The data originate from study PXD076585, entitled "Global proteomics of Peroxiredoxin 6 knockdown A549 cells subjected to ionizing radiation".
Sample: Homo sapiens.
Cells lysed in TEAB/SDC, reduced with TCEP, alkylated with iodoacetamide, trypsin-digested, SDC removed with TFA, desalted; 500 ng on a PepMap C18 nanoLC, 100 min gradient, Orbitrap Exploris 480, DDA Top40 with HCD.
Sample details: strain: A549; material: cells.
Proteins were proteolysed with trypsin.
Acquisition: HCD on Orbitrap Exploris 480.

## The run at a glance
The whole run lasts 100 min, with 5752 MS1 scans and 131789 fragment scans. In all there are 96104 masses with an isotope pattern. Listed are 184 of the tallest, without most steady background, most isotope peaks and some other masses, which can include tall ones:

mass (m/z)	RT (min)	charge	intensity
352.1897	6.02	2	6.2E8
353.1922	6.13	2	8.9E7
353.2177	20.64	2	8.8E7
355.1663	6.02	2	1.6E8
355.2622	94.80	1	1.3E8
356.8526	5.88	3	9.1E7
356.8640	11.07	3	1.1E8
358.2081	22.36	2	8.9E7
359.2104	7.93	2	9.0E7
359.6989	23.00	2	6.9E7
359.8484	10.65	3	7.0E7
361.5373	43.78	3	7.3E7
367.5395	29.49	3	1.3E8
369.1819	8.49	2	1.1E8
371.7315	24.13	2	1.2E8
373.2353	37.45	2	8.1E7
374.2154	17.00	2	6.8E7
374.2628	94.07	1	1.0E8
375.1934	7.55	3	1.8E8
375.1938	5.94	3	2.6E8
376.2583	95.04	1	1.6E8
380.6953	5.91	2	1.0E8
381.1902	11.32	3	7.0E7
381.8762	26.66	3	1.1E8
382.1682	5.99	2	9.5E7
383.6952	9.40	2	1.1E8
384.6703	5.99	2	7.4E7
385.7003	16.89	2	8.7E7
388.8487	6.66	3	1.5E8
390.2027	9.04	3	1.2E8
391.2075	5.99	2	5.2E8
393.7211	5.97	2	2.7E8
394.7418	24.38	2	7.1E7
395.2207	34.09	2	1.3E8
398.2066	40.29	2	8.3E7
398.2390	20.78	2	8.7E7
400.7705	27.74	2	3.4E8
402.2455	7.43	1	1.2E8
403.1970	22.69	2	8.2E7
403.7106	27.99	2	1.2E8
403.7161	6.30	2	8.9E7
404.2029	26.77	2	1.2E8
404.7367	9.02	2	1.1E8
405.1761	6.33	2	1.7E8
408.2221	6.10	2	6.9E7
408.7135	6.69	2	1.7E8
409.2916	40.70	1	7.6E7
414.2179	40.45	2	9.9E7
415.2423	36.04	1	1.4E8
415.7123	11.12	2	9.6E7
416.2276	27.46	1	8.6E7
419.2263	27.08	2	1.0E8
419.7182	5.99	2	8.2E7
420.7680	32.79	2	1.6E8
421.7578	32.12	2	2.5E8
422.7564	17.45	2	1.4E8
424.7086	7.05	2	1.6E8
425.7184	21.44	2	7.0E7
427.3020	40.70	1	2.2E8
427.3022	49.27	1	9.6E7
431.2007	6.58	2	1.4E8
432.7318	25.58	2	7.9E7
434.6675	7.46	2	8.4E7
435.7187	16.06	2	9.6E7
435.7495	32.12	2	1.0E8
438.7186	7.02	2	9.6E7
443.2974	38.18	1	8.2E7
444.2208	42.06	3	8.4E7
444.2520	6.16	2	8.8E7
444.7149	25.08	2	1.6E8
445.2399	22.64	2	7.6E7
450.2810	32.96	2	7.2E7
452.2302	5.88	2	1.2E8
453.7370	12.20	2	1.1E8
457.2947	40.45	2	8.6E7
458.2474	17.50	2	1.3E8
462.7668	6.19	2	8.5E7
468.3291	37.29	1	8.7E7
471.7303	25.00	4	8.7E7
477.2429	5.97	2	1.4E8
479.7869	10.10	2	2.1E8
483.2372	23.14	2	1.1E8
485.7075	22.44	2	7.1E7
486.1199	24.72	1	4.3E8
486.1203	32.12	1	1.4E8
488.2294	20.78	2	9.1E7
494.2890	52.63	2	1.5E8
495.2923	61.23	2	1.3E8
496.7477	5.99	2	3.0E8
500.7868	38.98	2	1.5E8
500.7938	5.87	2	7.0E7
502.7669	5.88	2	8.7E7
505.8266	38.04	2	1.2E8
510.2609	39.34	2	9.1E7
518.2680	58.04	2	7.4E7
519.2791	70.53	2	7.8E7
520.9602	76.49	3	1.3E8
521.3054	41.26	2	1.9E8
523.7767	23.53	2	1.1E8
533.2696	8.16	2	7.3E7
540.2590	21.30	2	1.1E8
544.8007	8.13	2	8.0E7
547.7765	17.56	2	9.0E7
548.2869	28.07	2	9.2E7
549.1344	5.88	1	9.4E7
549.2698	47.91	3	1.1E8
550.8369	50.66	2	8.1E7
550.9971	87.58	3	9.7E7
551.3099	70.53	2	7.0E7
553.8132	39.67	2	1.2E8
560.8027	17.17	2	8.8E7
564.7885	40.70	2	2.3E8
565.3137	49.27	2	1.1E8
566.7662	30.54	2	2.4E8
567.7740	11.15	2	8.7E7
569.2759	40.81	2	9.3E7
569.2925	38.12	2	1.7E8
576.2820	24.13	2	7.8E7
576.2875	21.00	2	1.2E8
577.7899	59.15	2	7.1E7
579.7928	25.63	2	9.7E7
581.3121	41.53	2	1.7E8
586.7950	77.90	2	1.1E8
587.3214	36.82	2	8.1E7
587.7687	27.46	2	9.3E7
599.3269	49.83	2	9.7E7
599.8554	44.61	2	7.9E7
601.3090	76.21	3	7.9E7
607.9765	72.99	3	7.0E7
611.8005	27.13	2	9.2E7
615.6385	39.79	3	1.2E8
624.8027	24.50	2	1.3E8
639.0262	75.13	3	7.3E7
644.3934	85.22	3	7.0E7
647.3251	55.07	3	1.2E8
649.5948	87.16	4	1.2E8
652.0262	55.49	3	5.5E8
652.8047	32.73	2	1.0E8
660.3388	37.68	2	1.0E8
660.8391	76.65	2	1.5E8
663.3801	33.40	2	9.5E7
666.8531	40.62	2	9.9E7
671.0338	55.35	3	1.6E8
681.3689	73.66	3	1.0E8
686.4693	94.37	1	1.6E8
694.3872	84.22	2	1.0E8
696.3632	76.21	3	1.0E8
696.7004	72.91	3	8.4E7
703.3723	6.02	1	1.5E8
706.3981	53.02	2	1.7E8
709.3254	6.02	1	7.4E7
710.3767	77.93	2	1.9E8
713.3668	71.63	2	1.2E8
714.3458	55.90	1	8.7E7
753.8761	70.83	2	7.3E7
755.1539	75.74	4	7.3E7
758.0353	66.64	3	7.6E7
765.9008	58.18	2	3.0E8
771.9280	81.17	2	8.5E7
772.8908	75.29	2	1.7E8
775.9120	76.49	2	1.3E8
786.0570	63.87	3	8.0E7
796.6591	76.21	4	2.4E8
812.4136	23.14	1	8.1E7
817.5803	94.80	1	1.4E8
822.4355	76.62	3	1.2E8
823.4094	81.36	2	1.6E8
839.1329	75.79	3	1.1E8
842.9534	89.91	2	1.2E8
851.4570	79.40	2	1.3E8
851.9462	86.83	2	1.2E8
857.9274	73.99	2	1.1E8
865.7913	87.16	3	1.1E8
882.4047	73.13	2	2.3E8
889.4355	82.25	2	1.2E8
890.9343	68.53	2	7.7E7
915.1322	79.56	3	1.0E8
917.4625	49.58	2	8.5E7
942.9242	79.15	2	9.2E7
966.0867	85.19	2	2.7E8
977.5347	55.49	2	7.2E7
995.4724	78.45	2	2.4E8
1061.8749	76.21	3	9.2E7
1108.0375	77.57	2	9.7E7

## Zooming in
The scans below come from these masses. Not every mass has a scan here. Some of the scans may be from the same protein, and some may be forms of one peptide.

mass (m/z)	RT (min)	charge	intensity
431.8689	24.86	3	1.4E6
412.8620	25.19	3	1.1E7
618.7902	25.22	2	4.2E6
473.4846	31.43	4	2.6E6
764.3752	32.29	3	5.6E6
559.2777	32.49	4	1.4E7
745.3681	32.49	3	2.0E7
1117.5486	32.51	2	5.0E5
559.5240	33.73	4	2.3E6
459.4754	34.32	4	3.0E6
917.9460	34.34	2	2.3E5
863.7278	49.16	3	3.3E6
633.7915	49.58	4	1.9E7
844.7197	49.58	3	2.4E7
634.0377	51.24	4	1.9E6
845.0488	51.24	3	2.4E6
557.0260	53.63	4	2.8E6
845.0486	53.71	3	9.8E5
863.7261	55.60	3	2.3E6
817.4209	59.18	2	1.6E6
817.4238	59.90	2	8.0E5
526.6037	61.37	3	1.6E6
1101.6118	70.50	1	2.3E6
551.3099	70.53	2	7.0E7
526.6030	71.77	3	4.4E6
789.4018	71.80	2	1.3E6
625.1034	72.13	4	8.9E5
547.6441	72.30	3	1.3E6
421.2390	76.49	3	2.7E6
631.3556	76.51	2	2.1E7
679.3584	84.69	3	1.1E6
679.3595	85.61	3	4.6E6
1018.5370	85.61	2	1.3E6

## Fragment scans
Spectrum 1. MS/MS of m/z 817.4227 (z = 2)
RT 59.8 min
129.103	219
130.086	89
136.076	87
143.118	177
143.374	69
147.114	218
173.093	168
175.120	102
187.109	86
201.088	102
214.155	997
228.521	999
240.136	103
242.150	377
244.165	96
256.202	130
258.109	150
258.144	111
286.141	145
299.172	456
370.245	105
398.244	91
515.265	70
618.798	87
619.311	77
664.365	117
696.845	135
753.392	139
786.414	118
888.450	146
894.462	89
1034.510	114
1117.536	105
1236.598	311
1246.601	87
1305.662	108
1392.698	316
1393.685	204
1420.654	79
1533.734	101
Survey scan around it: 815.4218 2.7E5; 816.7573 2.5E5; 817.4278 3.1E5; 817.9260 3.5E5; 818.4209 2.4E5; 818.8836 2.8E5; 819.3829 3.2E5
Assigned peaks:
129.103  y1-H2O
130.086  y1-NH3
147.114  y1
187.109  int. VS
214.155  a2
242.150  b2
258.144  y2-H2O
299.172  b3
370.245  a4
398.244  b4
618.798  y10²⁺
664.365  y5
696.845  y12²⁺
753.392  y13²⁺
888.450  y7
1117.536  b10
1236.598  y10
1392.698  y12
Leading candidate: [Carbamidomethyl]-ALGVSNFSHFQIEK
Posterior probability: 0.80
Protein: Aldo-keto reductase family 1 member B10 (AKR1B10, O60218), if the peptide is right

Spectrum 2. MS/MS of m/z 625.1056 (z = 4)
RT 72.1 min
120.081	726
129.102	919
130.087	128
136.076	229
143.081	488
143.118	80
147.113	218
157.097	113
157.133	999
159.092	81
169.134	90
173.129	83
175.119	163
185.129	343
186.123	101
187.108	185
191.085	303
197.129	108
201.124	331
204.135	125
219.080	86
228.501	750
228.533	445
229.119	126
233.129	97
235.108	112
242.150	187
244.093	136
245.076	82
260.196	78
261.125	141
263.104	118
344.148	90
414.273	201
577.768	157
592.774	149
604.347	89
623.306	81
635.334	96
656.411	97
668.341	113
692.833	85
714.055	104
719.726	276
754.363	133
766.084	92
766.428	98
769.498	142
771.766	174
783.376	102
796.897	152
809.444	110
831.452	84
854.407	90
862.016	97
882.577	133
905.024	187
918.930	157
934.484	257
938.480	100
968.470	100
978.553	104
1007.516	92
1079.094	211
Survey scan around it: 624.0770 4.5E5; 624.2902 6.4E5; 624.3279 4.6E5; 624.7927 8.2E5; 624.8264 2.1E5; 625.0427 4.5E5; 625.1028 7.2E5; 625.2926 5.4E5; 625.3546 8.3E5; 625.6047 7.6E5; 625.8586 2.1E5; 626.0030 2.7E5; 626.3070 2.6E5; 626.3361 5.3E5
Assigned peaks:
120.081  F immonium
129.102  y1-H2O
130.087  y1-NH3
147.113  y1
157.133  a2
185.129  b2
242.150  b3
260.196  y2
414.273  y4
623.306  b11²⁺
656.411  y6
719.726  y18³⁺
769.498  y7
771.766  y20³⁺
809.444  y21³⁺
882.577  y8
905.024  y15²⁺
978.553  y16²⁺
1079.094  y18²⁺
Leading candidate: ALGVSNFSH[Carbamidomethyl]FQIEKLLNKPGLK
Posterior probability: 0.50
Other possibilities: ALGVSNFSHFQIEK[Carbamidomethyl]LLNKPGLK - 0.15; ALGVSNFSHFQIE[Carbamidomethyl]KLLNKPGLK - 0.05
These differ only in where the modification sits.
Protein: Aldo-keto reductase family 1 member B10 (AKR1B10, O60218), if the peptide is right

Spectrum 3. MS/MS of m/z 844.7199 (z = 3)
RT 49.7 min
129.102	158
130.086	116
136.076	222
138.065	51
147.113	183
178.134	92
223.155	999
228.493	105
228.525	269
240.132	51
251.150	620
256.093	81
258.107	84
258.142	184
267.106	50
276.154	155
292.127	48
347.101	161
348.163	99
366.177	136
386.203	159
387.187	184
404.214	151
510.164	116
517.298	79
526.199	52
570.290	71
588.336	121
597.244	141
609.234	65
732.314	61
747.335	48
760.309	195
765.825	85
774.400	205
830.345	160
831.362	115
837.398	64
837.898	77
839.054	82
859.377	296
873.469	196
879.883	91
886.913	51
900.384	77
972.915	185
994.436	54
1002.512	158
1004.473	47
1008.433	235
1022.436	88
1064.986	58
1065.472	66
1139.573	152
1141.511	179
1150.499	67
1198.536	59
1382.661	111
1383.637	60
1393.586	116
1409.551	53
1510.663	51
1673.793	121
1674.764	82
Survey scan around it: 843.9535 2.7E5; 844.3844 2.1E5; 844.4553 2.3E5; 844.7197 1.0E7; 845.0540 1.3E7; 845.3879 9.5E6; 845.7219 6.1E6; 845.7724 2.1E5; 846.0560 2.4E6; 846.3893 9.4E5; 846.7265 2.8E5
Assigned peaks:
129.102  y1-H2O
130.086  y1-NH3
136.076  Y immonium
147.113  y1
223.155  a2
251.150  b2
258.107  int. QE
258.142  y2-H2O
267.106  int. EH
276.154  y2
292.127  int. YQ
347.101  int. DC[Carbamidomethyl]A
348.163  b3-H2O
366.177  b3
386.203  y3-H2O
387.187  y3-NH3
404.214  y3
510.164  int. DC[Carbamidomethyl]AY
517.298  y4
570.290  y10²⁺
588.336  y5
597.244  b5
732.314  a6
760.309  b6
765.825  b12²⁺
774.400  y7
830.345  b13²⁺
837.398  y14²⁺
837.898  y14²⁺ iso1
859.377  b7
873.469  y8
879.883  b14²⁺
972.915  b16²⁺
1002.512  y9
1008.433  b17²⁺
1022.436  b8
1139.573  y10
1141.511  y19²⁺
1150.499  b9
1382.661  y12
1393.586  b11
Leading candidate: HIDC[Carbamidomethyl]AYVYQNEHEVGEAIQEK
Posterior probability: 0.99
Protein: Aldo-keto reductase family 1 member B10 (AKR1B10, O60218)

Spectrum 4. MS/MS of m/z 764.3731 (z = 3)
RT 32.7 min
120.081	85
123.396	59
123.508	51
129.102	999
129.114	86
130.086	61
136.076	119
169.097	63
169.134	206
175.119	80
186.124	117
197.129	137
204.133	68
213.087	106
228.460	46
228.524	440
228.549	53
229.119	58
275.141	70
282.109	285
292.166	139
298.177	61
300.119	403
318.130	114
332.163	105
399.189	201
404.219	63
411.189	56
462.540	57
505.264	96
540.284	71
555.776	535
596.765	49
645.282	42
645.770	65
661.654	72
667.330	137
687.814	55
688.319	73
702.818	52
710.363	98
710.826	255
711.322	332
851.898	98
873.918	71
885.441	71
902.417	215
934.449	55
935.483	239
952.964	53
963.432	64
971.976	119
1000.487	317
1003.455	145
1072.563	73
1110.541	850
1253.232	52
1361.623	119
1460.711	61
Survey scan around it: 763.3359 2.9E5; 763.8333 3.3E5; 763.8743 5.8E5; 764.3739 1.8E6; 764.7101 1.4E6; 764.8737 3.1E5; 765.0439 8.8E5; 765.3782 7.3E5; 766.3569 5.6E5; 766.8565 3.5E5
Assigned peaks: no ion series assigned
Leading candidate: none found

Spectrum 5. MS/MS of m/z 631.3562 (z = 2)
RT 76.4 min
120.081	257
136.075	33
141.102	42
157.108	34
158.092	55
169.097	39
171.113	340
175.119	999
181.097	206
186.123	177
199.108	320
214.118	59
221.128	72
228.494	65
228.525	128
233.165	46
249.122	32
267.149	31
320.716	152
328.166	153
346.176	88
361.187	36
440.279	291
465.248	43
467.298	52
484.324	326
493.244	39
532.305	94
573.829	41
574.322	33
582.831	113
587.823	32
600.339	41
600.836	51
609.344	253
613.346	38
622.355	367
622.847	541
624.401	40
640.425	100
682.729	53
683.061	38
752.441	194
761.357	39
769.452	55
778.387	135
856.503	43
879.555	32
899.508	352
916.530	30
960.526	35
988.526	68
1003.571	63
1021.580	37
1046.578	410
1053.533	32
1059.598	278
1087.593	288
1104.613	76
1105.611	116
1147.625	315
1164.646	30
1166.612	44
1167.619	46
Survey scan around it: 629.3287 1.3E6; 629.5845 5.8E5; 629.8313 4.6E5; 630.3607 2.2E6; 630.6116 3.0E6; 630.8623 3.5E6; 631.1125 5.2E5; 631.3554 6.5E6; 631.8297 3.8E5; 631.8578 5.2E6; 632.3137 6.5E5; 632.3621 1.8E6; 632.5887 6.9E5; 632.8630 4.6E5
Assigned peaks:
120.081  F immonium
157.108  y1-H2O
158.092  y1-NH3
171.113  a2
175.119  y1
181.097  b2-H2O
199.108  b2
221.128  int. TF-CO
249.122  int. TF
320.716  y5²⁺
328.166  b3-H2O
346.176  b3
465.248  a4
467.298  y4-NH3
484.324  y4
493.244  b4
532.305  y8²⁺
573.829  y9-H2O²⁺
574.322  y9-NH3²⁺
582.831  y9²⁺
622.355  precursor-H2O²⁺
622.847  precursor-NH3²⁺
640.425  y5
752.441  y6-NH3
761.357  b6-NH3
778.387  b6
899.508  y7-NH3
916.530  y7
960.526  a8
988.526  b8
1046.578  y8-NH3
1059.598  a9
1087.593  b9
1147.625  y9-NH3
1164.646  y9
Leading candidate: PTFFERPLVR
Posterior probability: 0.99
Protein: Aldo-keto reductase family 1 member B10 (AKR1B10, O60218) (or a close relative)

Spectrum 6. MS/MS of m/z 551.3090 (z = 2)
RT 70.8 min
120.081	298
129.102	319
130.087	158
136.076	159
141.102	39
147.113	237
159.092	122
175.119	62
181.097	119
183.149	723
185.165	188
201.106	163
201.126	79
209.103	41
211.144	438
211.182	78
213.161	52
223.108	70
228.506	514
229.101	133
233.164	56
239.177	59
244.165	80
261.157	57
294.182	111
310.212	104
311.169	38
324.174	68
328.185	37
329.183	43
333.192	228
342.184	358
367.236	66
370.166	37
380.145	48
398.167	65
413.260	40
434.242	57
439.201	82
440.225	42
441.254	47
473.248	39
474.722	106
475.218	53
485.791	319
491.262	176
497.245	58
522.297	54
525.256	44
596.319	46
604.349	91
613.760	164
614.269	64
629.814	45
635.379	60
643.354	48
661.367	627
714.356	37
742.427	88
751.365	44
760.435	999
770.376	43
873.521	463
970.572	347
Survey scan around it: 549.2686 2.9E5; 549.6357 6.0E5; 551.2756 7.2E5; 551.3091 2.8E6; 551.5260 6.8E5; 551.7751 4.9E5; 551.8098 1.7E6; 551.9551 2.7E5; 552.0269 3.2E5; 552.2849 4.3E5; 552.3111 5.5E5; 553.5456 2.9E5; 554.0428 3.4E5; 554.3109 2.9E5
Assigned peaks:
129.102  y1-H2O
130.087  y1-NH3
147.113  y1
159.092  W immonium
183.149  int. PI-CO
185.165  int. IV-CO
201.106  a2
211.144  int. PI
213.161  int. IV
229.101  b2
310.212  int. PIV
324.174  b3-H2O
329.183  int. GLGT
333.192  y2
342.184  b3
367.236  int. PIVG
413.260  a4
434.242  y3
441.254  b4
473.248  y4-H2O
485.791  y9²⁺
491.262  y4
604.349  y5
643.354  y6-H2O
661.367  y6
742.427  y7-H2O
760.435  y7
873.521  y8
970.572  y9
Leading candidate: MPIVGLGTWK
Posterior probability: 0.99
Protein: Aldo-keto reductase family 1 member B10 (AKR1B10, O60218)

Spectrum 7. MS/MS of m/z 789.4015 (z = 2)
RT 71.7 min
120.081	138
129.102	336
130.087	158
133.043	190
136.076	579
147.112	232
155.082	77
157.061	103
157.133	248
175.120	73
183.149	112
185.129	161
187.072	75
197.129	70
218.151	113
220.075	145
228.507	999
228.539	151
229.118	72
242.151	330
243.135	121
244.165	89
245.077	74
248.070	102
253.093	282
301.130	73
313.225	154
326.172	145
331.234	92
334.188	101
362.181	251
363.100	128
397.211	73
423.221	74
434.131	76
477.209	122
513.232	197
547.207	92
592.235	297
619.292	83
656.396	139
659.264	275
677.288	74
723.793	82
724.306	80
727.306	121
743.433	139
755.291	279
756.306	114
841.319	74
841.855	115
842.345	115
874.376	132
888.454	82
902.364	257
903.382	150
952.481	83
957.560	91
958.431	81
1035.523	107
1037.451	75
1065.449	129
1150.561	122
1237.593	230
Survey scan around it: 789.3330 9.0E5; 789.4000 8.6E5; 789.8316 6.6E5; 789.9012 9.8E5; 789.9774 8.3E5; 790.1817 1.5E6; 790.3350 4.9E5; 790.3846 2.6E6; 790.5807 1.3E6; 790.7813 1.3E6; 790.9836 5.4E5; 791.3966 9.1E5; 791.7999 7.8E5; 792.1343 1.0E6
Assigned peaks:
120.081  F immonium
129.102  y1-H2O
130.087  y1-NH3
147.112  y1
157.133  a2
185.129  b2
242.151  b3
619.292  y10²⁺
888.454  y7
1035.523  y8
1150.561  y9
1237.593  y10
Leading candidate: ALGVSN[Deamidated]FSHFQIEK
Posterior probability: 0.98
Protein: Aldo-keto reductase family 1 member B10 (AKR1B10, O60218)

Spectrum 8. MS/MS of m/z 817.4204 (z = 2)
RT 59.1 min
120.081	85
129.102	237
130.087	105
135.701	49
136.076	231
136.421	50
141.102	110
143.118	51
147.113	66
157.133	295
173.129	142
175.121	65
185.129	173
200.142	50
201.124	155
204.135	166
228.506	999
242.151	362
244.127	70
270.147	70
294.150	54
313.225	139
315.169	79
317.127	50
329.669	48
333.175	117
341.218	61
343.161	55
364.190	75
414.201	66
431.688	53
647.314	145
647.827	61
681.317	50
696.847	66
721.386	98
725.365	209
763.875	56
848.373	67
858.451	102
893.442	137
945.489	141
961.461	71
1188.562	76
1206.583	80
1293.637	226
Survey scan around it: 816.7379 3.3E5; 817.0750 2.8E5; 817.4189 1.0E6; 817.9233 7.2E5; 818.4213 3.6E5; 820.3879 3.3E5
Relative to scan 7, this peptide measures about 56.04 Da heavier. Shared peaks include scan 7's b2, b3 and y1. Shifted by that mass, divided by the ion's charge: scan 7's y9 to 1206.583, y10 to 1293.637, y10²⁺ to 647.314.
Assigned peaks:
120.081  F immonium
129.102  y1-H2O
130.087  y1-NH3
147.113  y1
157.133  a2
185.129  b2
242.151  b3
313.225  a4
315.169  y2-H2O
333.175  y2
341.218  b4
647.314  y10²⁺
696.847  y11²⁺
721.386  y5
725.365  y12²⁺
858.451  y6
945.489  y7
1188.562  b11
1206.583  y9
1293.637  y10
Leading candidate: ALGVSNFSHFQIE[Carbamidomethyl]K
Posterior probability: 0.75
Protein: Aldo-keto reductase family 1 member B10 (AKR1B10, O60218), if the peptide is right

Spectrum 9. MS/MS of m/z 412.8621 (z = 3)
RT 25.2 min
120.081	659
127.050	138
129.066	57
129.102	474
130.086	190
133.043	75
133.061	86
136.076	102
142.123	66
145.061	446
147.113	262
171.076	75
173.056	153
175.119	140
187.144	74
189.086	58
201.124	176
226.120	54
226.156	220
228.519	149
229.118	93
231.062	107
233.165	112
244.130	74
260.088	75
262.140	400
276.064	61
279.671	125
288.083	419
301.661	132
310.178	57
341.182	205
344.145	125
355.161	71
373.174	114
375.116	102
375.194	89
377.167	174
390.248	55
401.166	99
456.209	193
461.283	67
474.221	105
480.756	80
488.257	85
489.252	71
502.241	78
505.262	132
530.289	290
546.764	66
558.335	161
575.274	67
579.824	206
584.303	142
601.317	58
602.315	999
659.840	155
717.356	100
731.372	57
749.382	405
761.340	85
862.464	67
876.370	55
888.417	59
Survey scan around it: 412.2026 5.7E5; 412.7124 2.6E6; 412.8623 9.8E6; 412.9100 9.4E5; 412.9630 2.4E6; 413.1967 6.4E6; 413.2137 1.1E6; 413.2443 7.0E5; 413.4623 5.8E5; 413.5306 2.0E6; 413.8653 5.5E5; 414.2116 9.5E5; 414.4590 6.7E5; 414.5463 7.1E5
Assigned peaks:
120.081  F immonium
127.050  b2-H2O
129.102  y1-H2O
130.086  y1-NH3
145.061  b2
147.113  y1
173.056  int. GD
189.086  y3²⁺
201.124  int. DL-CO
226.156  int. PK
229.118  int. DL
231.062  int. DD
244.130  y2-H2O
260.088  b3
262.140  y2
288.083  int. GDD
301.661  y5²⁺
341.182  int. PKD
344.145  int. DDL
375.116  b4
375.194  y6²⁺
377.167  y3
401.166  int. GDDL
456.209  int. PKDD
489.252  y8²⁺
505.262  y4
546.764  y9²⁺
575.274  y10²⁺
584.303  y5-H2O
602.315  y5
731.372  y6-H2O
749.382  y6
862.464  y7
Leading candidate: SGDDLFPKDDK
Posterior probability: 0.99
Protein: Aldo-keto reductase family 1 member B10 (AKR1B10, O60218)

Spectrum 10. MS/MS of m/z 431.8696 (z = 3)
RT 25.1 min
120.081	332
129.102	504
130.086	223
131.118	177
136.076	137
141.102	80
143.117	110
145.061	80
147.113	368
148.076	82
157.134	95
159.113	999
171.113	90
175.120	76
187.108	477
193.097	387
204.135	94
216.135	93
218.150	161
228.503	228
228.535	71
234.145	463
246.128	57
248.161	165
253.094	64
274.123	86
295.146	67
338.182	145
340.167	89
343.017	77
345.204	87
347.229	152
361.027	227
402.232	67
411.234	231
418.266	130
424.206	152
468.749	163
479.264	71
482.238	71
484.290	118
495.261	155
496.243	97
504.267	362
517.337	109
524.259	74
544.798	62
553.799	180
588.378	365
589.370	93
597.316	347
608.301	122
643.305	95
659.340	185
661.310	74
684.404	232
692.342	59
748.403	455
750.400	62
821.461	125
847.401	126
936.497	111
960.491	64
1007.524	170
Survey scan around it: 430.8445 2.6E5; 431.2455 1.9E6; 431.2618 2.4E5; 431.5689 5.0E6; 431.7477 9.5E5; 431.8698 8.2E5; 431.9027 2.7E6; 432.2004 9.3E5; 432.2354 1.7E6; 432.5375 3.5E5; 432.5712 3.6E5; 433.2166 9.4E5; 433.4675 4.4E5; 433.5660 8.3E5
Assigned peaks:
120.081  F immonium
129.102  y1-H2O
130.086  y1-NH3
145.061  b2
147.113  y1
659.340  y5
Leading candidate: SGDDLFPK[Carbamidomethyl]DDK
Posterior probability: 0.20
Other possibilities: SGDDLFPKD[Carbamidomethyl]DK - 0.10; SGDDLFPKDD[Carbamidomethyl]K - 0.05
These differ only in where the modification sits.
Protein: Aldo-keto reductase family 1 member B10 (AKR1B10, O60218), if the peptide is right

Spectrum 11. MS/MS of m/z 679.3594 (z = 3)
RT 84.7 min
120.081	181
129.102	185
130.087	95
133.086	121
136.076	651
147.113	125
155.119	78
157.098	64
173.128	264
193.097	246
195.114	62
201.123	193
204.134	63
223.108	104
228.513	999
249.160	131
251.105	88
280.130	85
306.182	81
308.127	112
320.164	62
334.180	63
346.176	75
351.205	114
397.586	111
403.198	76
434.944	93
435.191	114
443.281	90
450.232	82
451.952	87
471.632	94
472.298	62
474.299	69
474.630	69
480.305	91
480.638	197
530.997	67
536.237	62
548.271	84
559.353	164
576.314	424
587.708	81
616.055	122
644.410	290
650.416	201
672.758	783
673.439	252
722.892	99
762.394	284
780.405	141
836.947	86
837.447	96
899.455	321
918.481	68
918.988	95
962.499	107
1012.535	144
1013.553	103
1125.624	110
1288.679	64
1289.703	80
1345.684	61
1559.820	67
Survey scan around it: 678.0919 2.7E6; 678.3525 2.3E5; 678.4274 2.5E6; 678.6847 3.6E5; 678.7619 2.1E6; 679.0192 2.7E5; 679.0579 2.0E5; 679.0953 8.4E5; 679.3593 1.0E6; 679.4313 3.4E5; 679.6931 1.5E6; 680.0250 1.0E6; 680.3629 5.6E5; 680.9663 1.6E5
Assigned peaks:
120.081  F immonium
129.102  y1-H2O
130.087  y1-NH3
136.076  Y immonium
147.113  y1
173.128  a2
201.123  b2
334.180  y3-NH3
346.176  b3-H2O
351.205  y3
435.191  int. D[Carbamidomethyl]VY
450.232  y7²⁺
536.237  int. SYLD[Carbamidomethyl]
548.271  int. YLD[Carbamidomethyl]V
576.314  y5
762.394  y6
780.405  y12²⁺
836.947  y13²⁺
837.447  y13²⁺ iso1
899.455  y7
918.481  y14²⁺
918.988  y14²⁺ iso1
1012.535  y8
1125.624  y9
1288.679  y10
1559.820  y12
Leading candidate: LSYLD[Carbamidomethyl]VYLIHWPQGFK
Posterior probability: 0.60
Protein: Aldo-keto reductase family 1 member B10 (AKR1B10, O60218) (or a close relative), if the peptide is right

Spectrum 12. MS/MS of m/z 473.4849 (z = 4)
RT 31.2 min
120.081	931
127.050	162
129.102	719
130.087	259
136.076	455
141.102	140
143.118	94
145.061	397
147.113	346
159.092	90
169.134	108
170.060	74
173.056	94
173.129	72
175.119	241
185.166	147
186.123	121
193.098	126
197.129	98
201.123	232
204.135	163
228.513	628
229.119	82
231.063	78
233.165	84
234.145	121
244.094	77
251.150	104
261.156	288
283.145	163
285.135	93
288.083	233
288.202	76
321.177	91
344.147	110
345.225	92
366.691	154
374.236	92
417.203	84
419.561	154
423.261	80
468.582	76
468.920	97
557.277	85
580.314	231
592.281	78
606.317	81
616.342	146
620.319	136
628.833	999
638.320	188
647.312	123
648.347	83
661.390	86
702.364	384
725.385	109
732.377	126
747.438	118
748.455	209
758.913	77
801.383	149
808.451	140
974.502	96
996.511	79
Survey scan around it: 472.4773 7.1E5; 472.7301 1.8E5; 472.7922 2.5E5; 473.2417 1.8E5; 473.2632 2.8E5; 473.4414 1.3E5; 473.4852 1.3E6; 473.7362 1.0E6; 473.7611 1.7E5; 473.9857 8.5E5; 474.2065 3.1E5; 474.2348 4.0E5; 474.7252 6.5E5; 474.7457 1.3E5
Compared with scan 9, this peptide measures about 654.35 Da heavier. The peaks in common include that scan's b2 and y1. Shifted by that mass, divided by the ion's charge: scan 9's y5²⁺ to 628.833 (y12²⁺ here), y6²⁺ to 702.364 (y13²⁺ here).
Assigned peaks:
120.081  F immonium
127.050  b2-H2O
129.102  y1-H2O
130.087  y1-NH3
145.061  b2
147.113  y1
173.056  int. GD
186.123  y2-H2O
201.123  int. DL-CO
204.135  y2
229.119  int. DL
231.063  int. DD
261.156  y3
288.083  int. GDD
344.147  int. DDL
374.236  y4
419.561  y12³⁺
468.582  y13³⁺
468.920  y13³⁺ iso1
580.314  y11²⁺
616.342  y7
620.319  y12-NH3²⁺
628.833  y12²⁺
702.364  y13²⁺
758.913  y14²⁺
974.502  y10
Leading candidate: SGDDLFPK[Carbamidomethyl]DDKGNAIGGK
Posterior probability: 0.50
Other possibilities: SGDDLFPKDDK[Carbamidomethyl]GNAIGGK - 0.10; SGDDLFPKD[Carbamidomethyl]DKGNAIGGK - 0.05; SGDDLFPKDD[Carbamidomethyl]KGNAIGGK - 0.05
These differ only in where the modification sits.
Protein: Aldo-keto reductase family 1 member B10 (AKR1B10, O60218), if the peptide is right

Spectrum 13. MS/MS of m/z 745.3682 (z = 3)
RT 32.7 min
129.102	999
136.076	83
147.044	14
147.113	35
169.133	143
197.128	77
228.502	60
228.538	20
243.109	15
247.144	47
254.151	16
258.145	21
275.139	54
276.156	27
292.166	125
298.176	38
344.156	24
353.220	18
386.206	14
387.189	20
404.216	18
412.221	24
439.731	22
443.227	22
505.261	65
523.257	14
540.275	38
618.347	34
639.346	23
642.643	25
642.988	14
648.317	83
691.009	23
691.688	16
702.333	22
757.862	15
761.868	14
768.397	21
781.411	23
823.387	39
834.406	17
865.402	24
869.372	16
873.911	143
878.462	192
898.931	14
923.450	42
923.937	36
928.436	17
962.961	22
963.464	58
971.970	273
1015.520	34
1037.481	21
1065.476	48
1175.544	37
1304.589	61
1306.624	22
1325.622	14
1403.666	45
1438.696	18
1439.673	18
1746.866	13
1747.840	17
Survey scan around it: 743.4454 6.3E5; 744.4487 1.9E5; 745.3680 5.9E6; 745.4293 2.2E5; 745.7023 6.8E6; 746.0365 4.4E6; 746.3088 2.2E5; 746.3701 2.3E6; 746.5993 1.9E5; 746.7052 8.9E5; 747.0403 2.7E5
Assigned peaks:
129.102  y1-H2O
136.076  Y immonium
147.113  y1
169.133  int. PV-CO
197.128  int. PV
243.109  int. NQ
258.145  y2-H2O
275.139  b2-NH3
276.156  y2
292.166  b2
298.176  int. PVT
344.156  int. TNQ
386.206  y3-H2O
387.189  y3-NH3
404.216  y3
412.221  int. PVTN
439.731  y7²⁺
443.227  int. VTNQ
505.261  y4
540.275  int. PVTNQ
618.347  y5
639.346  int. PVTNQV
648.317  y16³⁺
702.333  y11²⁺
781.411  y6
823.387  y13²⁺
865.402  y14-NH3²⁺
873.911  y14²⁺
878.462  y7
923.450  y15²⁺
962.961  y16-H2O²⁺
963.464  y16-NH3²⁺
971.970  y16²⁺
1015.520  y8
1175.544  y9
1304.589  y10
1403.666  y11
Leading candidate: YKPVTNQVEC[Carbamidomethyl]HPYLTQEK
Posterior probability: 0.99
Protein: Aldo-keto reductase family 1 member B10 (AKR1B10, O60218) (or a close relative)

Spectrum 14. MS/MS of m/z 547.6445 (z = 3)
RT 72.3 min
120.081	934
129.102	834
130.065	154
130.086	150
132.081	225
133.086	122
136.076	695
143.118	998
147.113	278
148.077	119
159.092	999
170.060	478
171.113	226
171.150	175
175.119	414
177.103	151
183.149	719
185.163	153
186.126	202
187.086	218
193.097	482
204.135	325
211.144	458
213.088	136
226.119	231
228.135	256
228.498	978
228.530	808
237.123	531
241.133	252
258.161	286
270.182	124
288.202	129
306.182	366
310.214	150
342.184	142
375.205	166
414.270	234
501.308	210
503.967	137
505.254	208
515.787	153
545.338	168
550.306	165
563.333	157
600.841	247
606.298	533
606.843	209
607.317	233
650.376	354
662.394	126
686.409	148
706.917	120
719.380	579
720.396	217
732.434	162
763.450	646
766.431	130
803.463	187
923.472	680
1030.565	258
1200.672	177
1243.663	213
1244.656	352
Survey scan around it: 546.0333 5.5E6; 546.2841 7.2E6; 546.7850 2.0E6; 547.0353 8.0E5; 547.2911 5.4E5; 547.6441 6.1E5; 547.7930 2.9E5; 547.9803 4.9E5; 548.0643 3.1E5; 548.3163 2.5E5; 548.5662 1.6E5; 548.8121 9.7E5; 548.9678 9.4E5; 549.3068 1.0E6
Relative to scan 6, the neutral mass is about 539.31 Da heavier. The peaks in common include that scan's b3 and y1. Shifted by that mass: scan 6's y4 to 1030.565 (y9 here), y6 to 1200.672 (y11 here).
Assigned peaks:
129.102  y1-H2O
130.086  y1-NH3
147.113  y1
159.092  W immonium
204.135  y2
342.184  b3
414.270  y4
501.308  y5
503.967  y14³⁺
515.787  y9²⁺
563.333  y10-H2O²⁺
600.841  y11²⁺
650.376  y12²⁺
686.409  y6
706.917  y13²⁺
1030.565  y9
1200.672  y11
Leading candidate: MPIVGLGTWK[Carbamidomethyl]SPLGK
Posterior probability: 0.90
Protein: Aldo-keto reductase family 1 member B10 (AKR1B10, O60218)

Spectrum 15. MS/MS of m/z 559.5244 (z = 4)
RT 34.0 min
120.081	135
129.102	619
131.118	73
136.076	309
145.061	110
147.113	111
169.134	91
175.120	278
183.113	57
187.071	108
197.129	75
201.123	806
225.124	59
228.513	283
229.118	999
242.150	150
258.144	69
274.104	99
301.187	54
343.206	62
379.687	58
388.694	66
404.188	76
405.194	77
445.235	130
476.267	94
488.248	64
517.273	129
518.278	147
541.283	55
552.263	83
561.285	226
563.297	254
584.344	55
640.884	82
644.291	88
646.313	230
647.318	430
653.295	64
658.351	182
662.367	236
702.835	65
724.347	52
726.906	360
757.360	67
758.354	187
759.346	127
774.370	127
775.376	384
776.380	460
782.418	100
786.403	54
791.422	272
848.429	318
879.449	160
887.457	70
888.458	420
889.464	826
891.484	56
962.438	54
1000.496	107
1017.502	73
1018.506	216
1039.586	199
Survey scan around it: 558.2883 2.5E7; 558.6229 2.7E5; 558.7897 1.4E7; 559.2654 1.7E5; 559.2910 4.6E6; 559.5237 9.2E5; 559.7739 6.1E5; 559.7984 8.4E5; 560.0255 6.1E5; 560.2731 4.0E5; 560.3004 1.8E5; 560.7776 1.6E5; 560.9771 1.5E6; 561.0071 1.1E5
Against scan 13, this peptide measures about 0.99 Da heavier. Recurring here: scan 13's y1. Moved by the same mass, divided by the ion's charge: that scan's y3 to 405.194, y7 to 879.449, y11²⁺ to 702.835.
Assigned peaks:
129.102  y1-H2O
136.076  Y immonium
147.113  y1
258.144  y2-H2O
405.194  y3
644.291  y10-H2O²⁺
653.295  y10²⁺
702.835  y11²⁺
758.354  y12-NH3²⁺
879.449  y7
Leading candidate: YKPVTNQVEC[Carbamidomethyl]HPYLTQ[Deamidated]EK
Posterior probability: 0.60
Protein: Aldo-keto reductase family 1 member B10 (AKR1B10, O60218) (or a close relative), if the peptide is right

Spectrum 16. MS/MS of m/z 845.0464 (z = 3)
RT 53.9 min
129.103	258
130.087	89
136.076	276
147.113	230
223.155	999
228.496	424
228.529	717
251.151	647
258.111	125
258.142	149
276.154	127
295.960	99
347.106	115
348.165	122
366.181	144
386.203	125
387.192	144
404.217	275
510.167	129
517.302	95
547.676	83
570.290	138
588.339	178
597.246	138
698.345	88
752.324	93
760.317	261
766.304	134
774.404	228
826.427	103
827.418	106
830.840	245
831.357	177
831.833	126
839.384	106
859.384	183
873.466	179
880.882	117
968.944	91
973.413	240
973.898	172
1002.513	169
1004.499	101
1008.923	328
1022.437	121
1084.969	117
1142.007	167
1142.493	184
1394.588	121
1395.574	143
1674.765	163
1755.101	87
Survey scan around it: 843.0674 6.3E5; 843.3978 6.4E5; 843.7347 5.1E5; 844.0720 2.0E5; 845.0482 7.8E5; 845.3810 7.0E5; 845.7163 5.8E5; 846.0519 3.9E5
Compared with scan 3, the neutral mass is about 0.98 Da heavier. Recurring here: that scan's y2, y3, y4, y5, y7, y8, y9 and y10²⁺. Moved by the same mass, divided by the ion's charge: that scan's b11 to 1394.588, b12²⁺ to 766.304, b13²⁺ to 830.840, b16²⁺ to 973.413, b17²⁺ to 1008.923.
Assigned peaks:
129.103  y1-H2O
130.087  y1-NH3
136.076  Y immonium
147.113  y1
223.155  a2
251.151  b2
258.111  int. QE
258.142  y2-H2O
276.154  y2
347.106  int. DC[Carbamidomethyl]A
348.165  b3-H2O
366.181  b3
386.203  y3-H2O
387.192  y3-NH3
404.217  y3
510.167  int. DC[Carbamidomethyl]AY
517.302  y4
570.290  y10²⁺
588.339  y5
597.246  b5
760.317  b6
766.304  b12²⁺
774.404  y7
830.840  b13²⁺
839.384  precursor-NH3³⁺
859.384  b7
873.466  y8
968.944  y16²⁺
973.413  b16²⁺
1002.513  y9
1008.923  b17²⁺
1022.437  b8
1142.007  y19²⁺
1394.588  b11
1674.765  y14
Leading candidate: HIDC[Carbamidomethyl]AYVYQN[Deamidated]EHEVGEAIQEK
Posterior probability: 0.70
Other possibilities: HIDC[Carbamidomethyl]AYVYQ[Deamidated]NEHEVGEAIQEK - 0.25
These differ only in where the modification sits.
Protein: Aldo-keto reductase family 1 member B10 (AKR1B10, O60218)

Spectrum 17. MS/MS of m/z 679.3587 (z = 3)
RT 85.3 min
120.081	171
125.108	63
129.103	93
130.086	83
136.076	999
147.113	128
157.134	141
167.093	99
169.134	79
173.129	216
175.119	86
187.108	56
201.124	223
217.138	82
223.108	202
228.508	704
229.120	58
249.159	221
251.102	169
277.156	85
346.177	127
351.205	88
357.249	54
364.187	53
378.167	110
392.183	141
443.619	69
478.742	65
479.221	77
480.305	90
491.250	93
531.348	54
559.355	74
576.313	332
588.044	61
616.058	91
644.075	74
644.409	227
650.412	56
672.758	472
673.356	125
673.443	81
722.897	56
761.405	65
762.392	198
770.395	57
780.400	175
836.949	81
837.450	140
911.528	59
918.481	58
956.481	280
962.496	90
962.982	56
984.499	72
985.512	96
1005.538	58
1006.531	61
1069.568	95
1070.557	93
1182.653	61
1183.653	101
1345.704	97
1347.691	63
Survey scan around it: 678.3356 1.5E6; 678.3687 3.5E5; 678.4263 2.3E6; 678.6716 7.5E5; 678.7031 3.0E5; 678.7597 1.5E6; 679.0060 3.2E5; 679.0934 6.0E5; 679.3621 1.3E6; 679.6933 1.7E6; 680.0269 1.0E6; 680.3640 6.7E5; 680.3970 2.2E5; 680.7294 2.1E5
Assigned peaks:
120.081  F immonium
129.103  y1-H2O
130.086  y1-NH3
136.076  Y immonium
147.113  y1
173.129  a2
201.124  b2
223.108  int. SY-CO
229.120  int. LD
251.102  int. SY
277.156  y2-NH3
346.177  b3-H2O
351.205  y3
364.187  b3
378.167  int. DVY
392.183  int. YLD
478.742  y7²⁺
491.250  int. YLDV
576.313  y5
673.356  y10²⁺
722.897  y11²⁺
762.392  y6
770.395  b12-H2O²⁺
780.400  y12²⁺
836.949  y13²⁺
837.450  y13²⁺ iso1
918.481  y14²⁺
956.481  y7
1069.568  y8
1182.653  y9
1345.704  y10
Leading candidate: LSYLDVYLIH[Carbamidomethyl]WPQGFK
Posterior probability: 0.90
Protein: Aldo-keto reductase family 1 member B10 (AKR1B10, O60218) (or a close relative)

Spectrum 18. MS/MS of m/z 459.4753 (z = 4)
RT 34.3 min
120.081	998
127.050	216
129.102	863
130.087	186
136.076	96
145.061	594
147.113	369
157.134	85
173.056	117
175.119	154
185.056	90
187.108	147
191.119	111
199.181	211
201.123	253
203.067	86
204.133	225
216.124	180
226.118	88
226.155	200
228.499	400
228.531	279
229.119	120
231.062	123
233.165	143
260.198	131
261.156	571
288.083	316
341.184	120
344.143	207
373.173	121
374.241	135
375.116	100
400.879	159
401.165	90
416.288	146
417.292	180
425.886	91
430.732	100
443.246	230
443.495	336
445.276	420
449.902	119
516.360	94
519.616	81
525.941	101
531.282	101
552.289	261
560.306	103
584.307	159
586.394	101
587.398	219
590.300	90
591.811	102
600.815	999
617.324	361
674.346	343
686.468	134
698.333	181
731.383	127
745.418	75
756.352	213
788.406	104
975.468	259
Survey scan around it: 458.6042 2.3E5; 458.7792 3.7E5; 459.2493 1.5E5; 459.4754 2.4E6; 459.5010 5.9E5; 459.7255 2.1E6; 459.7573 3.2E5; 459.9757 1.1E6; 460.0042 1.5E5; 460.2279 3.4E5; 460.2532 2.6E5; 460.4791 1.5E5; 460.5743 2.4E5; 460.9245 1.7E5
Against scan 9, this peptide measures about 598.31 Da heavier. Shared peaks include that scan's b2, b4 and y1. Shifted by that mass, divided by the ion's charge: that scan's y3 to 975.468 (y10 here), y5²⁺ to 600.815 (y12²⁺ here), y6²⁺ to 674.346 (y13²⁺ here), y8²⁺ to 788.406 (y15²⁺ here).
Assigned peaks:
120.081  F immonium
127.050  b2-H2O
129.102  y1-H2O
130.087  y1-NH3
145.061  b2
147.113  y1
173.056  int. GD
187.108  y2-NH3
201.123  int. DL-CO
203.067  int. DD-CO
204.133  y2
226.155  int. PK
229.119  int. DL
231.062  int. DD
261.156  y3
288.083  int. GDD
341.184  int. PKD
344.143  int. DDL
374.241  y4
375.116  b4
400.879  y12³⁺
401.165  int. GDDL
430.732  y9²⁺
445.276  y5
449.902  y13³⁺
525.941  y15³⁺
552.289  y11²⁺
560.306  y6
584.307  int. PKDDK
591.811  y12-H2O²⁺
600.815  y12²⁺
617.324  y7
674.346  y13²⁺
745.418  y8
788.406  y15²⁺
975.468  y10
Leading candidate: SGDDLFPKDDKGN[Deamidated]AIGGK
Posterior probability: 0.99
Protein: Aldo-keto reductase family 1 member B10 (AKR1B10, O60218)

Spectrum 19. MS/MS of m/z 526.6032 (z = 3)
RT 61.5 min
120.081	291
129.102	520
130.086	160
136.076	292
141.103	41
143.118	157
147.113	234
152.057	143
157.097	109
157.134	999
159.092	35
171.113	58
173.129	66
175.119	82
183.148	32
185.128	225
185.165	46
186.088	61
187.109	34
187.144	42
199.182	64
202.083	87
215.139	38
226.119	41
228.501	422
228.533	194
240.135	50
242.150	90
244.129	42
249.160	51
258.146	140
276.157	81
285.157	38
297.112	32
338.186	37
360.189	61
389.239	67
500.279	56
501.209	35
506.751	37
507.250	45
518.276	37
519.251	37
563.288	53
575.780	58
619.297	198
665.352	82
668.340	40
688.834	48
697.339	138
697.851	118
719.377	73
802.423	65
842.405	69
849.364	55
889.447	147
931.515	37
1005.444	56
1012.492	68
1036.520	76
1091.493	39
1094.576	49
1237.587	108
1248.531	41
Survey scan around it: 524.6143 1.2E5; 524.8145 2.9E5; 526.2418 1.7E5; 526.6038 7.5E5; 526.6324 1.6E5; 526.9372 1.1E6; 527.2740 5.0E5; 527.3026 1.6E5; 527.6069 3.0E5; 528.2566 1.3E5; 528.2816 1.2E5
The same neutral mass as scan 7, at another charge, but 10 min earlier. A modification may sit on another residue here, which would move the fragments between the two sites. Shared peaks include that scan's b2, b3, y1, y10 and y10²⁺.
Assigned peaks:
120.081  F immonium
129.102  y1-H2O
130.086  y1-NH3
143.118  int. LG-CO
147.113  y1
157.097  int. GV
157.134  a2
171.113  int. LG
185.128  b2
187.109  int. VS
202.083  int. SN
226.119  int. GVS-H2O
242.150  b3
244.129  int. GVS
258.146  y2-H2O
276.157  y2
389.239  y3
501.209  int. SHFQ[Deamidated]
518.276  y4
575.780  y9²⁺
619.297  y10²⁺
665.352  y5
688.834  y12-NH3²⁺
697.339  y12²⁺
889.447  y7
1036.520  y8
1237.587  y10
Leading candidate: ALGVSNFSHFQ[Deamidated]IEK
Posterior probability: 0.98
Protein: Aldo-keto reductase family 1 member B10 (AKR1B10, O60218)

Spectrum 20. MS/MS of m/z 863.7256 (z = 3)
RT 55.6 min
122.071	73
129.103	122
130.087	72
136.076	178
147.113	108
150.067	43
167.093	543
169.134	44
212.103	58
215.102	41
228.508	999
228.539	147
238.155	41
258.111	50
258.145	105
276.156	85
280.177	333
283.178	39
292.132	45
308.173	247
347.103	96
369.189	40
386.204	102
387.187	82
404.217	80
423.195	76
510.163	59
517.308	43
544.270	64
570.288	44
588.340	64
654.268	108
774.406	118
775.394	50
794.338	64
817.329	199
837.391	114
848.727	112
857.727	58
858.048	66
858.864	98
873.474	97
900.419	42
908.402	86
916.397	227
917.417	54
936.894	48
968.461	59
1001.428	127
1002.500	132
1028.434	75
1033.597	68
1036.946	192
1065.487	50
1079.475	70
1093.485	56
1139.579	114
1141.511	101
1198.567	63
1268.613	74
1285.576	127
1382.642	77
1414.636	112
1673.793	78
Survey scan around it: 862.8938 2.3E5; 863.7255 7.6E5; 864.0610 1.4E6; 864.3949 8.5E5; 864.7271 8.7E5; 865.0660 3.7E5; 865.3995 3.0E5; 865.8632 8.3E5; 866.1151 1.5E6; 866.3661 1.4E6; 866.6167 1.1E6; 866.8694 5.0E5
Relative to scan 3, the neutral mass is about 57.02 Da heavier. Shared peaks include scan 3's y7, y8, y9, y10, y10²⁺, y12, y14²⁺ and y19²⁺. Moved by the same mass: scan 3's b2 to 308.173, b3 to 423.195, b5 to 654.268, b6 to 817.329, b7 to 916.397.
Assigned peaks:
129.103  y1-H2O
130.087  y1-NH3
136.076  Y immonium
147.113  y1
167.093  a1
212.103  b3²⁺
258.111  int. QE
258.145  y2-H2O
276.156  y2
280.177  a2
292.132  int. YQ
308.173  b2
347.103  int. DC[Carbamidomethyl]A
386.204  y3-H2O
387.187  y3-NH3
404.217  y3
423.195  b3
510.163  int. DC[Carbamidomethyl]AY
517.308  y4
570.288  y10²⁺
588.340  y5
654.268  b5
774.406  y7
794.338  b12²⁺
817.329  b6
837.391  y14²⁺
857.727  precursor-H2O³⁺
858.048  precursor-NH3³⁺
858.864  b13²⁺
873.474  y8
908.402  b14²⁺
916.397  b7
936.894  b15²⁺
968.461  y16²⁺
1001.428  b16²⁺
1002.500  y9
1028.434  b17-NH3²⁺
1036.946  b17²⁺
1079.475  b8
1093.485  b18²⁺
1139.579  y10
1141.511  y19²⁺
1268.613  y11
1382.642  y12
1673.793  y14
Leading candidate: H[Carbamidomethyl]IDC[Carbamidomethyl]AYVYQNEHEVGEAIQEK
Posterior probability: 0.60
Other possibilities: [Carbamidomethyl]-HIDC[Carbamidomethyl]AYVYQNEHEVGEAIQEK - 0.10
These differ only in where the modification sits.
Protein: Aldo-keto reductase family 1 member B10 (AKR1B10, O60218), if the peptide is right

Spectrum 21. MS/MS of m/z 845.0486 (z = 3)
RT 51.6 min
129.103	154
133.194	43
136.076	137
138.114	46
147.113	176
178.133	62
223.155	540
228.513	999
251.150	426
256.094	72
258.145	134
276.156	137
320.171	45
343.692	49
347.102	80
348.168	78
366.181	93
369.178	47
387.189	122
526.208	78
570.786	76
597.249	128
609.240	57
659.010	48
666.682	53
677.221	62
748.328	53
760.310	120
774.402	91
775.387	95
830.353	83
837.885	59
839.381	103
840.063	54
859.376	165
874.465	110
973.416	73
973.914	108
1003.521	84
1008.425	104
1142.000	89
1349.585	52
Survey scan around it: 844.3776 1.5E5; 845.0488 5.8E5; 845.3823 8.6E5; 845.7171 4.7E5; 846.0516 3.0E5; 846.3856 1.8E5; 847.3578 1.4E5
Compared with scan 3, the neutral mass is about 0.99 Da heavier. The peaks in common include scan 3's b3, b5, b6, b7, b13²⁺, b17²⁺, y1 and y2. Moved by the same mass, divided by the ion's charge: scan 3's y7 to 775.387, y8 to 874.465, y10²⁺ to 570.786, y14²⁺ to 837.885, y19²⁺ to 1142.000.
Assigned peaks:
129.103  y1-H2O
136.076  Y immonium
147.113  y1
223.155  a2
251.150  b2
258.145  y2-H2O
276.156  y2
347.102  int. DC[Carbamidomethyl]A
348.168  b3-H2O
366.181  b3
387.189  y3-H2O
526.208  b4
570.786  y10²⁺
597.249  b5
760.310  b6
775.387  y7
830.353  b13²⁺
837.885  y14²⁺
839.381  precursor-NH3³⁺
859.376  b7
874.465  y8
1008.425  b17²⁺
1142.000  y19²⁺
Leading candidate: HIDC[Carbamidomethyl]AYVYQNEHEVGEAIQ[Deamidated]EK
Posterior probability: 0.85
Protein: Aldo-keto reductase family 1 member B10 (AKR1B10, O60218)

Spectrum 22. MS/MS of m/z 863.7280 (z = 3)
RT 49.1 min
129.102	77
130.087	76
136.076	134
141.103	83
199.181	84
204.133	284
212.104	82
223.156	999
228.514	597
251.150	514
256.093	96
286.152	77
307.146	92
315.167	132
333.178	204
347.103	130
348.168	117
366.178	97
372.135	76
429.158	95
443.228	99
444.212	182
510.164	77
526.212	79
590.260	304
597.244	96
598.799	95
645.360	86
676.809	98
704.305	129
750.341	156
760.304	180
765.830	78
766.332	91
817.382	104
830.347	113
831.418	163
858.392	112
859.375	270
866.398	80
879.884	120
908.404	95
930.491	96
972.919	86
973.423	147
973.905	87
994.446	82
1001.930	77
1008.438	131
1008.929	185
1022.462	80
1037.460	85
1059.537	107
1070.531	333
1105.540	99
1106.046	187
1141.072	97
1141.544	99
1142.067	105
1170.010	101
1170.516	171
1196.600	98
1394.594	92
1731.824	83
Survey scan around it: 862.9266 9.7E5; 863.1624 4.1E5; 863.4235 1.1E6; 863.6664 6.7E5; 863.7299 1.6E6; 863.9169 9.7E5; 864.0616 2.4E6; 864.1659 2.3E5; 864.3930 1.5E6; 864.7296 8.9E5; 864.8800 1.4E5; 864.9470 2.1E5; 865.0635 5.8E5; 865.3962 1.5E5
Against scan 3, this peptide measures about 57.02 Da heavier. Recurring here: that scan's b5, b6, b7, b12²⁺, b13²⁺, b14²⁺, b16²⁺ and b17²⁺. Shifted by that mass: that scan's y2 to 333.178, y5 to 645.360, y7 to 831.418, y8 to 930.491, y9 to 1059.537.
Assigned peaks:
129.102  y1-H2O
130.087  y1-NH3
136.076  Y immonium
223.156  a2
251.150  b2
315.167  y2-H2O
333.178  y2
347.103  int. DC[Carbamidomethyl]A
348.168  b3-H2O
366.178  b3
443.228  y3-H2O
444.212  y3-NH3
510.164  int. DC[Carbamidomethyl]AY
526.212  b4
597.244  b5
598.799  y10²⁺
645.360  y5
760.304  b6
765.830  b12²⁺
766.332  b12²⁺ iso1
830.347  b13²⁺
831.418  y7
859.375  b7
879.884  b14²⁺
908.404  b15²⁺
930.491  y8
972.919  b16²⁺
973.423  b16²⁺ iso1
1008.438  b17²⁺
1059.537  y9
1170.010  y19²⁺
1170.516  y19²⁺ iso1
1196.600  y10
Leading candidate: HIDC[Carbamidomethyl]AYVYQNEHEVGEAIQE[Carbamidomethyl]K
Posterior probability: 0.60
Other possibilities: HIDC[Carbamidomethyl]AYVYQNEHEVGEAIQEK[Carbamidomethyl] - 0.15
These differ only in where the modification sits.
Protein: Aldo-keto reductase family 1 member B10 (AKR1B10, O60218), if the peptide is right

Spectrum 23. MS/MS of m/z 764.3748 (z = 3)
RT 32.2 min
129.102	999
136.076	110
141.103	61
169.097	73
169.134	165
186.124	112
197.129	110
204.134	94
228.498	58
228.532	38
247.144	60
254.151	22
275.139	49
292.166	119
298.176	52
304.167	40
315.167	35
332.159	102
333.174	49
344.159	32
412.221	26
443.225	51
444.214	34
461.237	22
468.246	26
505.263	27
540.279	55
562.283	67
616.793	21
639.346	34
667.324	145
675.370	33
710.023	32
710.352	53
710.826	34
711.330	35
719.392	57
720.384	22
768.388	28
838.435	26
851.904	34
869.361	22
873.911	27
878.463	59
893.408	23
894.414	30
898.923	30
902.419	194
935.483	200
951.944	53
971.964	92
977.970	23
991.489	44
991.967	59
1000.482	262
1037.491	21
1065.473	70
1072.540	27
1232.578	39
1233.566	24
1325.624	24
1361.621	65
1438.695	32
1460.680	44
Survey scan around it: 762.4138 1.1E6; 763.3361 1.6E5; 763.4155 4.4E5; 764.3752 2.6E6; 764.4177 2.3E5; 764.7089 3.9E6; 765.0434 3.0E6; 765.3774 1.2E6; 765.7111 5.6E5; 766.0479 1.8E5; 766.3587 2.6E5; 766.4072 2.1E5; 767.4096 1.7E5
Compared with scan 13, this peptide measures about 57.02 Da heavier. Recurring here: that scan's b2. Shifted by that mass: that scan's y1 to 204.134, y2 to 333.174, y3 to 461.237, y4 to 562.283, y5 to 675.370.
Assigned peaks:
136.076  Y immonium
186.124  y1-H2O
204.134  y1
275.139  b2-NH3
292.166  b2
298.176  int. PVT
315.167  y2-H2O
333.174  y2
344.159  int. TNQ
412.221  int. PVTN
443.225  y3-H2O
444.214  y3-NH3
461.237  y3
468.246  y7²⁺
540.279  int. PVTNQ
562.283  y4
616.793  y9²⁺
639.346  int. PVTNQV
667.324  y16³⁺
675.370  y5
710.023  y17³⁺
710.352  y17³⁺ iso1
838.435  y6
851.904  y13²⁺
893.408  y14-H2O²⁺
902.419  y14²⁺
935.483  y7
951.944  y15²⁺
991.489  y16-H2O²⁺
991.967  y16-NH3²⁺
1000.482  y16²⁺
1072.540  y8
1232.578  y9
1361.621  y10
1460.680  y11
Leading candidate: YKPVTNQVEC[Carbamidomethyl]HPYLTQEK[Carbamidomethyl]
Posterior probability: 0.55
Other possibilities: YKPVTNQVEC[Carbamidomethyl]HPYLTQE[Carbamidomethyl]K - 0.20
These differ only in where the modification sits.
Protein: Aldo-keto reductase family 1 member B10 (AKR1B10, O60218) (or a close relative), if the peptide is right

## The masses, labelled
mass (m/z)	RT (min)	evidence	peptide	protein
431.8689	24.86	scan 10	SGDDLFPK[Carbamidomethyl]DDK (only a guess)	AKR1B10, if the peptide is right
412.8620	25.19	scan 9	SGDDLFPKDDK	AKR1B10
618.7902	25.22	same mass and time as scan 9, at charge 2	SGDDLFPKDDK	AKR1B10
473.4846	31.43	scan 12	SGDDLFPK[Carbamidomethyl]DDKGNAIGGK (uncertain)	AKR1B10, if the peptide is right
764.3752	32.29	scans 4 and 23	YKPVTNQVEC[Carbamidomethyl]HPYLTQEK[Carbamidomethyl] (uncertain)	AKR1B10 (or a close relative), if the peptide is right
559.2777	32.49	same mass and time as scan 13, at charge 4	YKPVTNQVEC[Carbamidomethyl]HPYLTQEK	AKR1B10 (or a close relative)
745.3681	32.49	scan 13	YKPVTNQVEC[Carbamidomethyl]HPYLTQEK	AKR1B10 (or a close relative)
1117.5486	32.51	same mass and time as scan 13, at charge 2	YKPVTNQVEC[Carbamidomethyl]HPYLTQEK	AKR1B10 (or a close relative)
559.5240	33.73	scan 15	YKPVTNQVEC[Carbamidomethyl]HPYLTQ[Deamidated]EK (uncertain)	AKR1B10 (or a close relative), if the peptide is right
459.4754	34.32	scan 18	SGDDLFPKDDKGN[Deamidated]AIGGK	AKR1B10
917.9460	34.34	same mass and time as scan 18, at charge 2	SGDDLFPKDDKGN[Deamidated]AIGGK	AKR1B10
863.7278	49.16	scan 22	HIDC[Carbamidomethyl]AYVYQNEHEVGEAIQE[Carbamidomethyl]K (uncertain)	AKR1B10, if the peptide is right
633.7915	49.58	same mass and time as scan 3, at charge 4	HIDC[Carbamidomethyl]AYVYQNEHEVGEAIQEK	AKR1B10
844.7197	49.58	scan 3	HIDC[Carbamidomethyl]AYVYQNEHEVGEAIQEK	AKR1B10
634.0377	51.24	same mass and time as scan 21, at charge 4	HIDC[Carbamidomethyl]AYVYQNEHEVGEAIQ[Deamidated]EK	AKR1B10
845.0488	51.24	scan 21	HIDC[Carbamidomethyl]AYVYQNEHEVGEAIQ[Deamidated]EK	AKR1B10
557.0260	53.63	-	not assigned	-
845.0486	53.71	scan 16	HIDC[Carbamidomethyl]AYVYQN[Deamidated]EHEVGEAIQEK (site uncertain)	AKR1B10
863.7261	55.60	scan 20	H[Carbamidomethyl]IDC[Carbamidomethyl]AYVYQNEHEVGEAIQEK (uncertain)	AKR1B10, if the peptide is right
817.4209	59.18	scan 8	ALGVSNFSHFQIE[Carbamidomethyl]K (uncertain)	AKR1B10, if the peptide is right
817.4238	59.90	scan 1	[Carbamidomethyl]-ALGVSNFSHFQIEK (uncertain)	AKR1B10, if the peptide is right
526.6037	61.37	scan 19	ALGVSNFSHFQ[Deamidated]IEK	AKR1B10
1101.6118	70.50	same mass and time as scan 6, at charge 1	MPIVGLGTWK	AKR1B10
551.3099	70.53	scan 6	MPIVGLGTWK	AKR1B10
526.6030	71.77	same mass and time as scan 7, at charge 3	ALGVSN[Deamidated]FSHFQIEK	AKR1B10
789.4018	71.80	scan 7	ALGVSN[Deamidated]FSHFQIEK	AKR1B10
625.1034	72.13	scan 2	ALGVSNFSH[Carbamidomethyl]FQIEKLLNKPGLK (only a guess)	AKR1B10, if the peptide is right
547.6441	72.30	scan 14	MPIVGLGTWK[Carbamidomethyl]SPLGK	AKR1B10
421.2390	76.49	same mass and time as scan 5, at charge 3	PTFFERPLVR	AKR1B10 (or a close relative)
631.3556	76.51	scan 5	PTFFERPLVR	AKR1B10 (or a close relative)
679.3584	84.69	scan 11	LSYLD[Carbamidomethyl]VYLIHWPQGFK (uncertain)	AKR1B10 (or a close relative), if the peptide is right
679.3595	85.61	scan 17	LSYLDVYLIH[Carbamidomethyl]WPQGFK	AKR1B10 (or a close relative)
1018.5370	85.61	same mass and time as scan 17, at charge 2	LSYLDVYLIH[Carbamidomethyl]WPQGFK	AKR1B10 (or a close relative)

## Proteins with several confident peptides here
- Scans 3, 5, 6, 7, 9, 13, 14, 16, 17, 18, 19 and 21: 9 peptides of Aldo-keto reductase family 1 member B10 (AKR1B10, O60218). These scans cover residues 13-27, 42-62, 81-90, 102-135, 156-169 and 178-195 of its 316 residues. 3 of the peptides could also come from a close relative. Scans 1, 2, 8, 10, 11, 12, 15, 20, 22 and 23 may belong here too.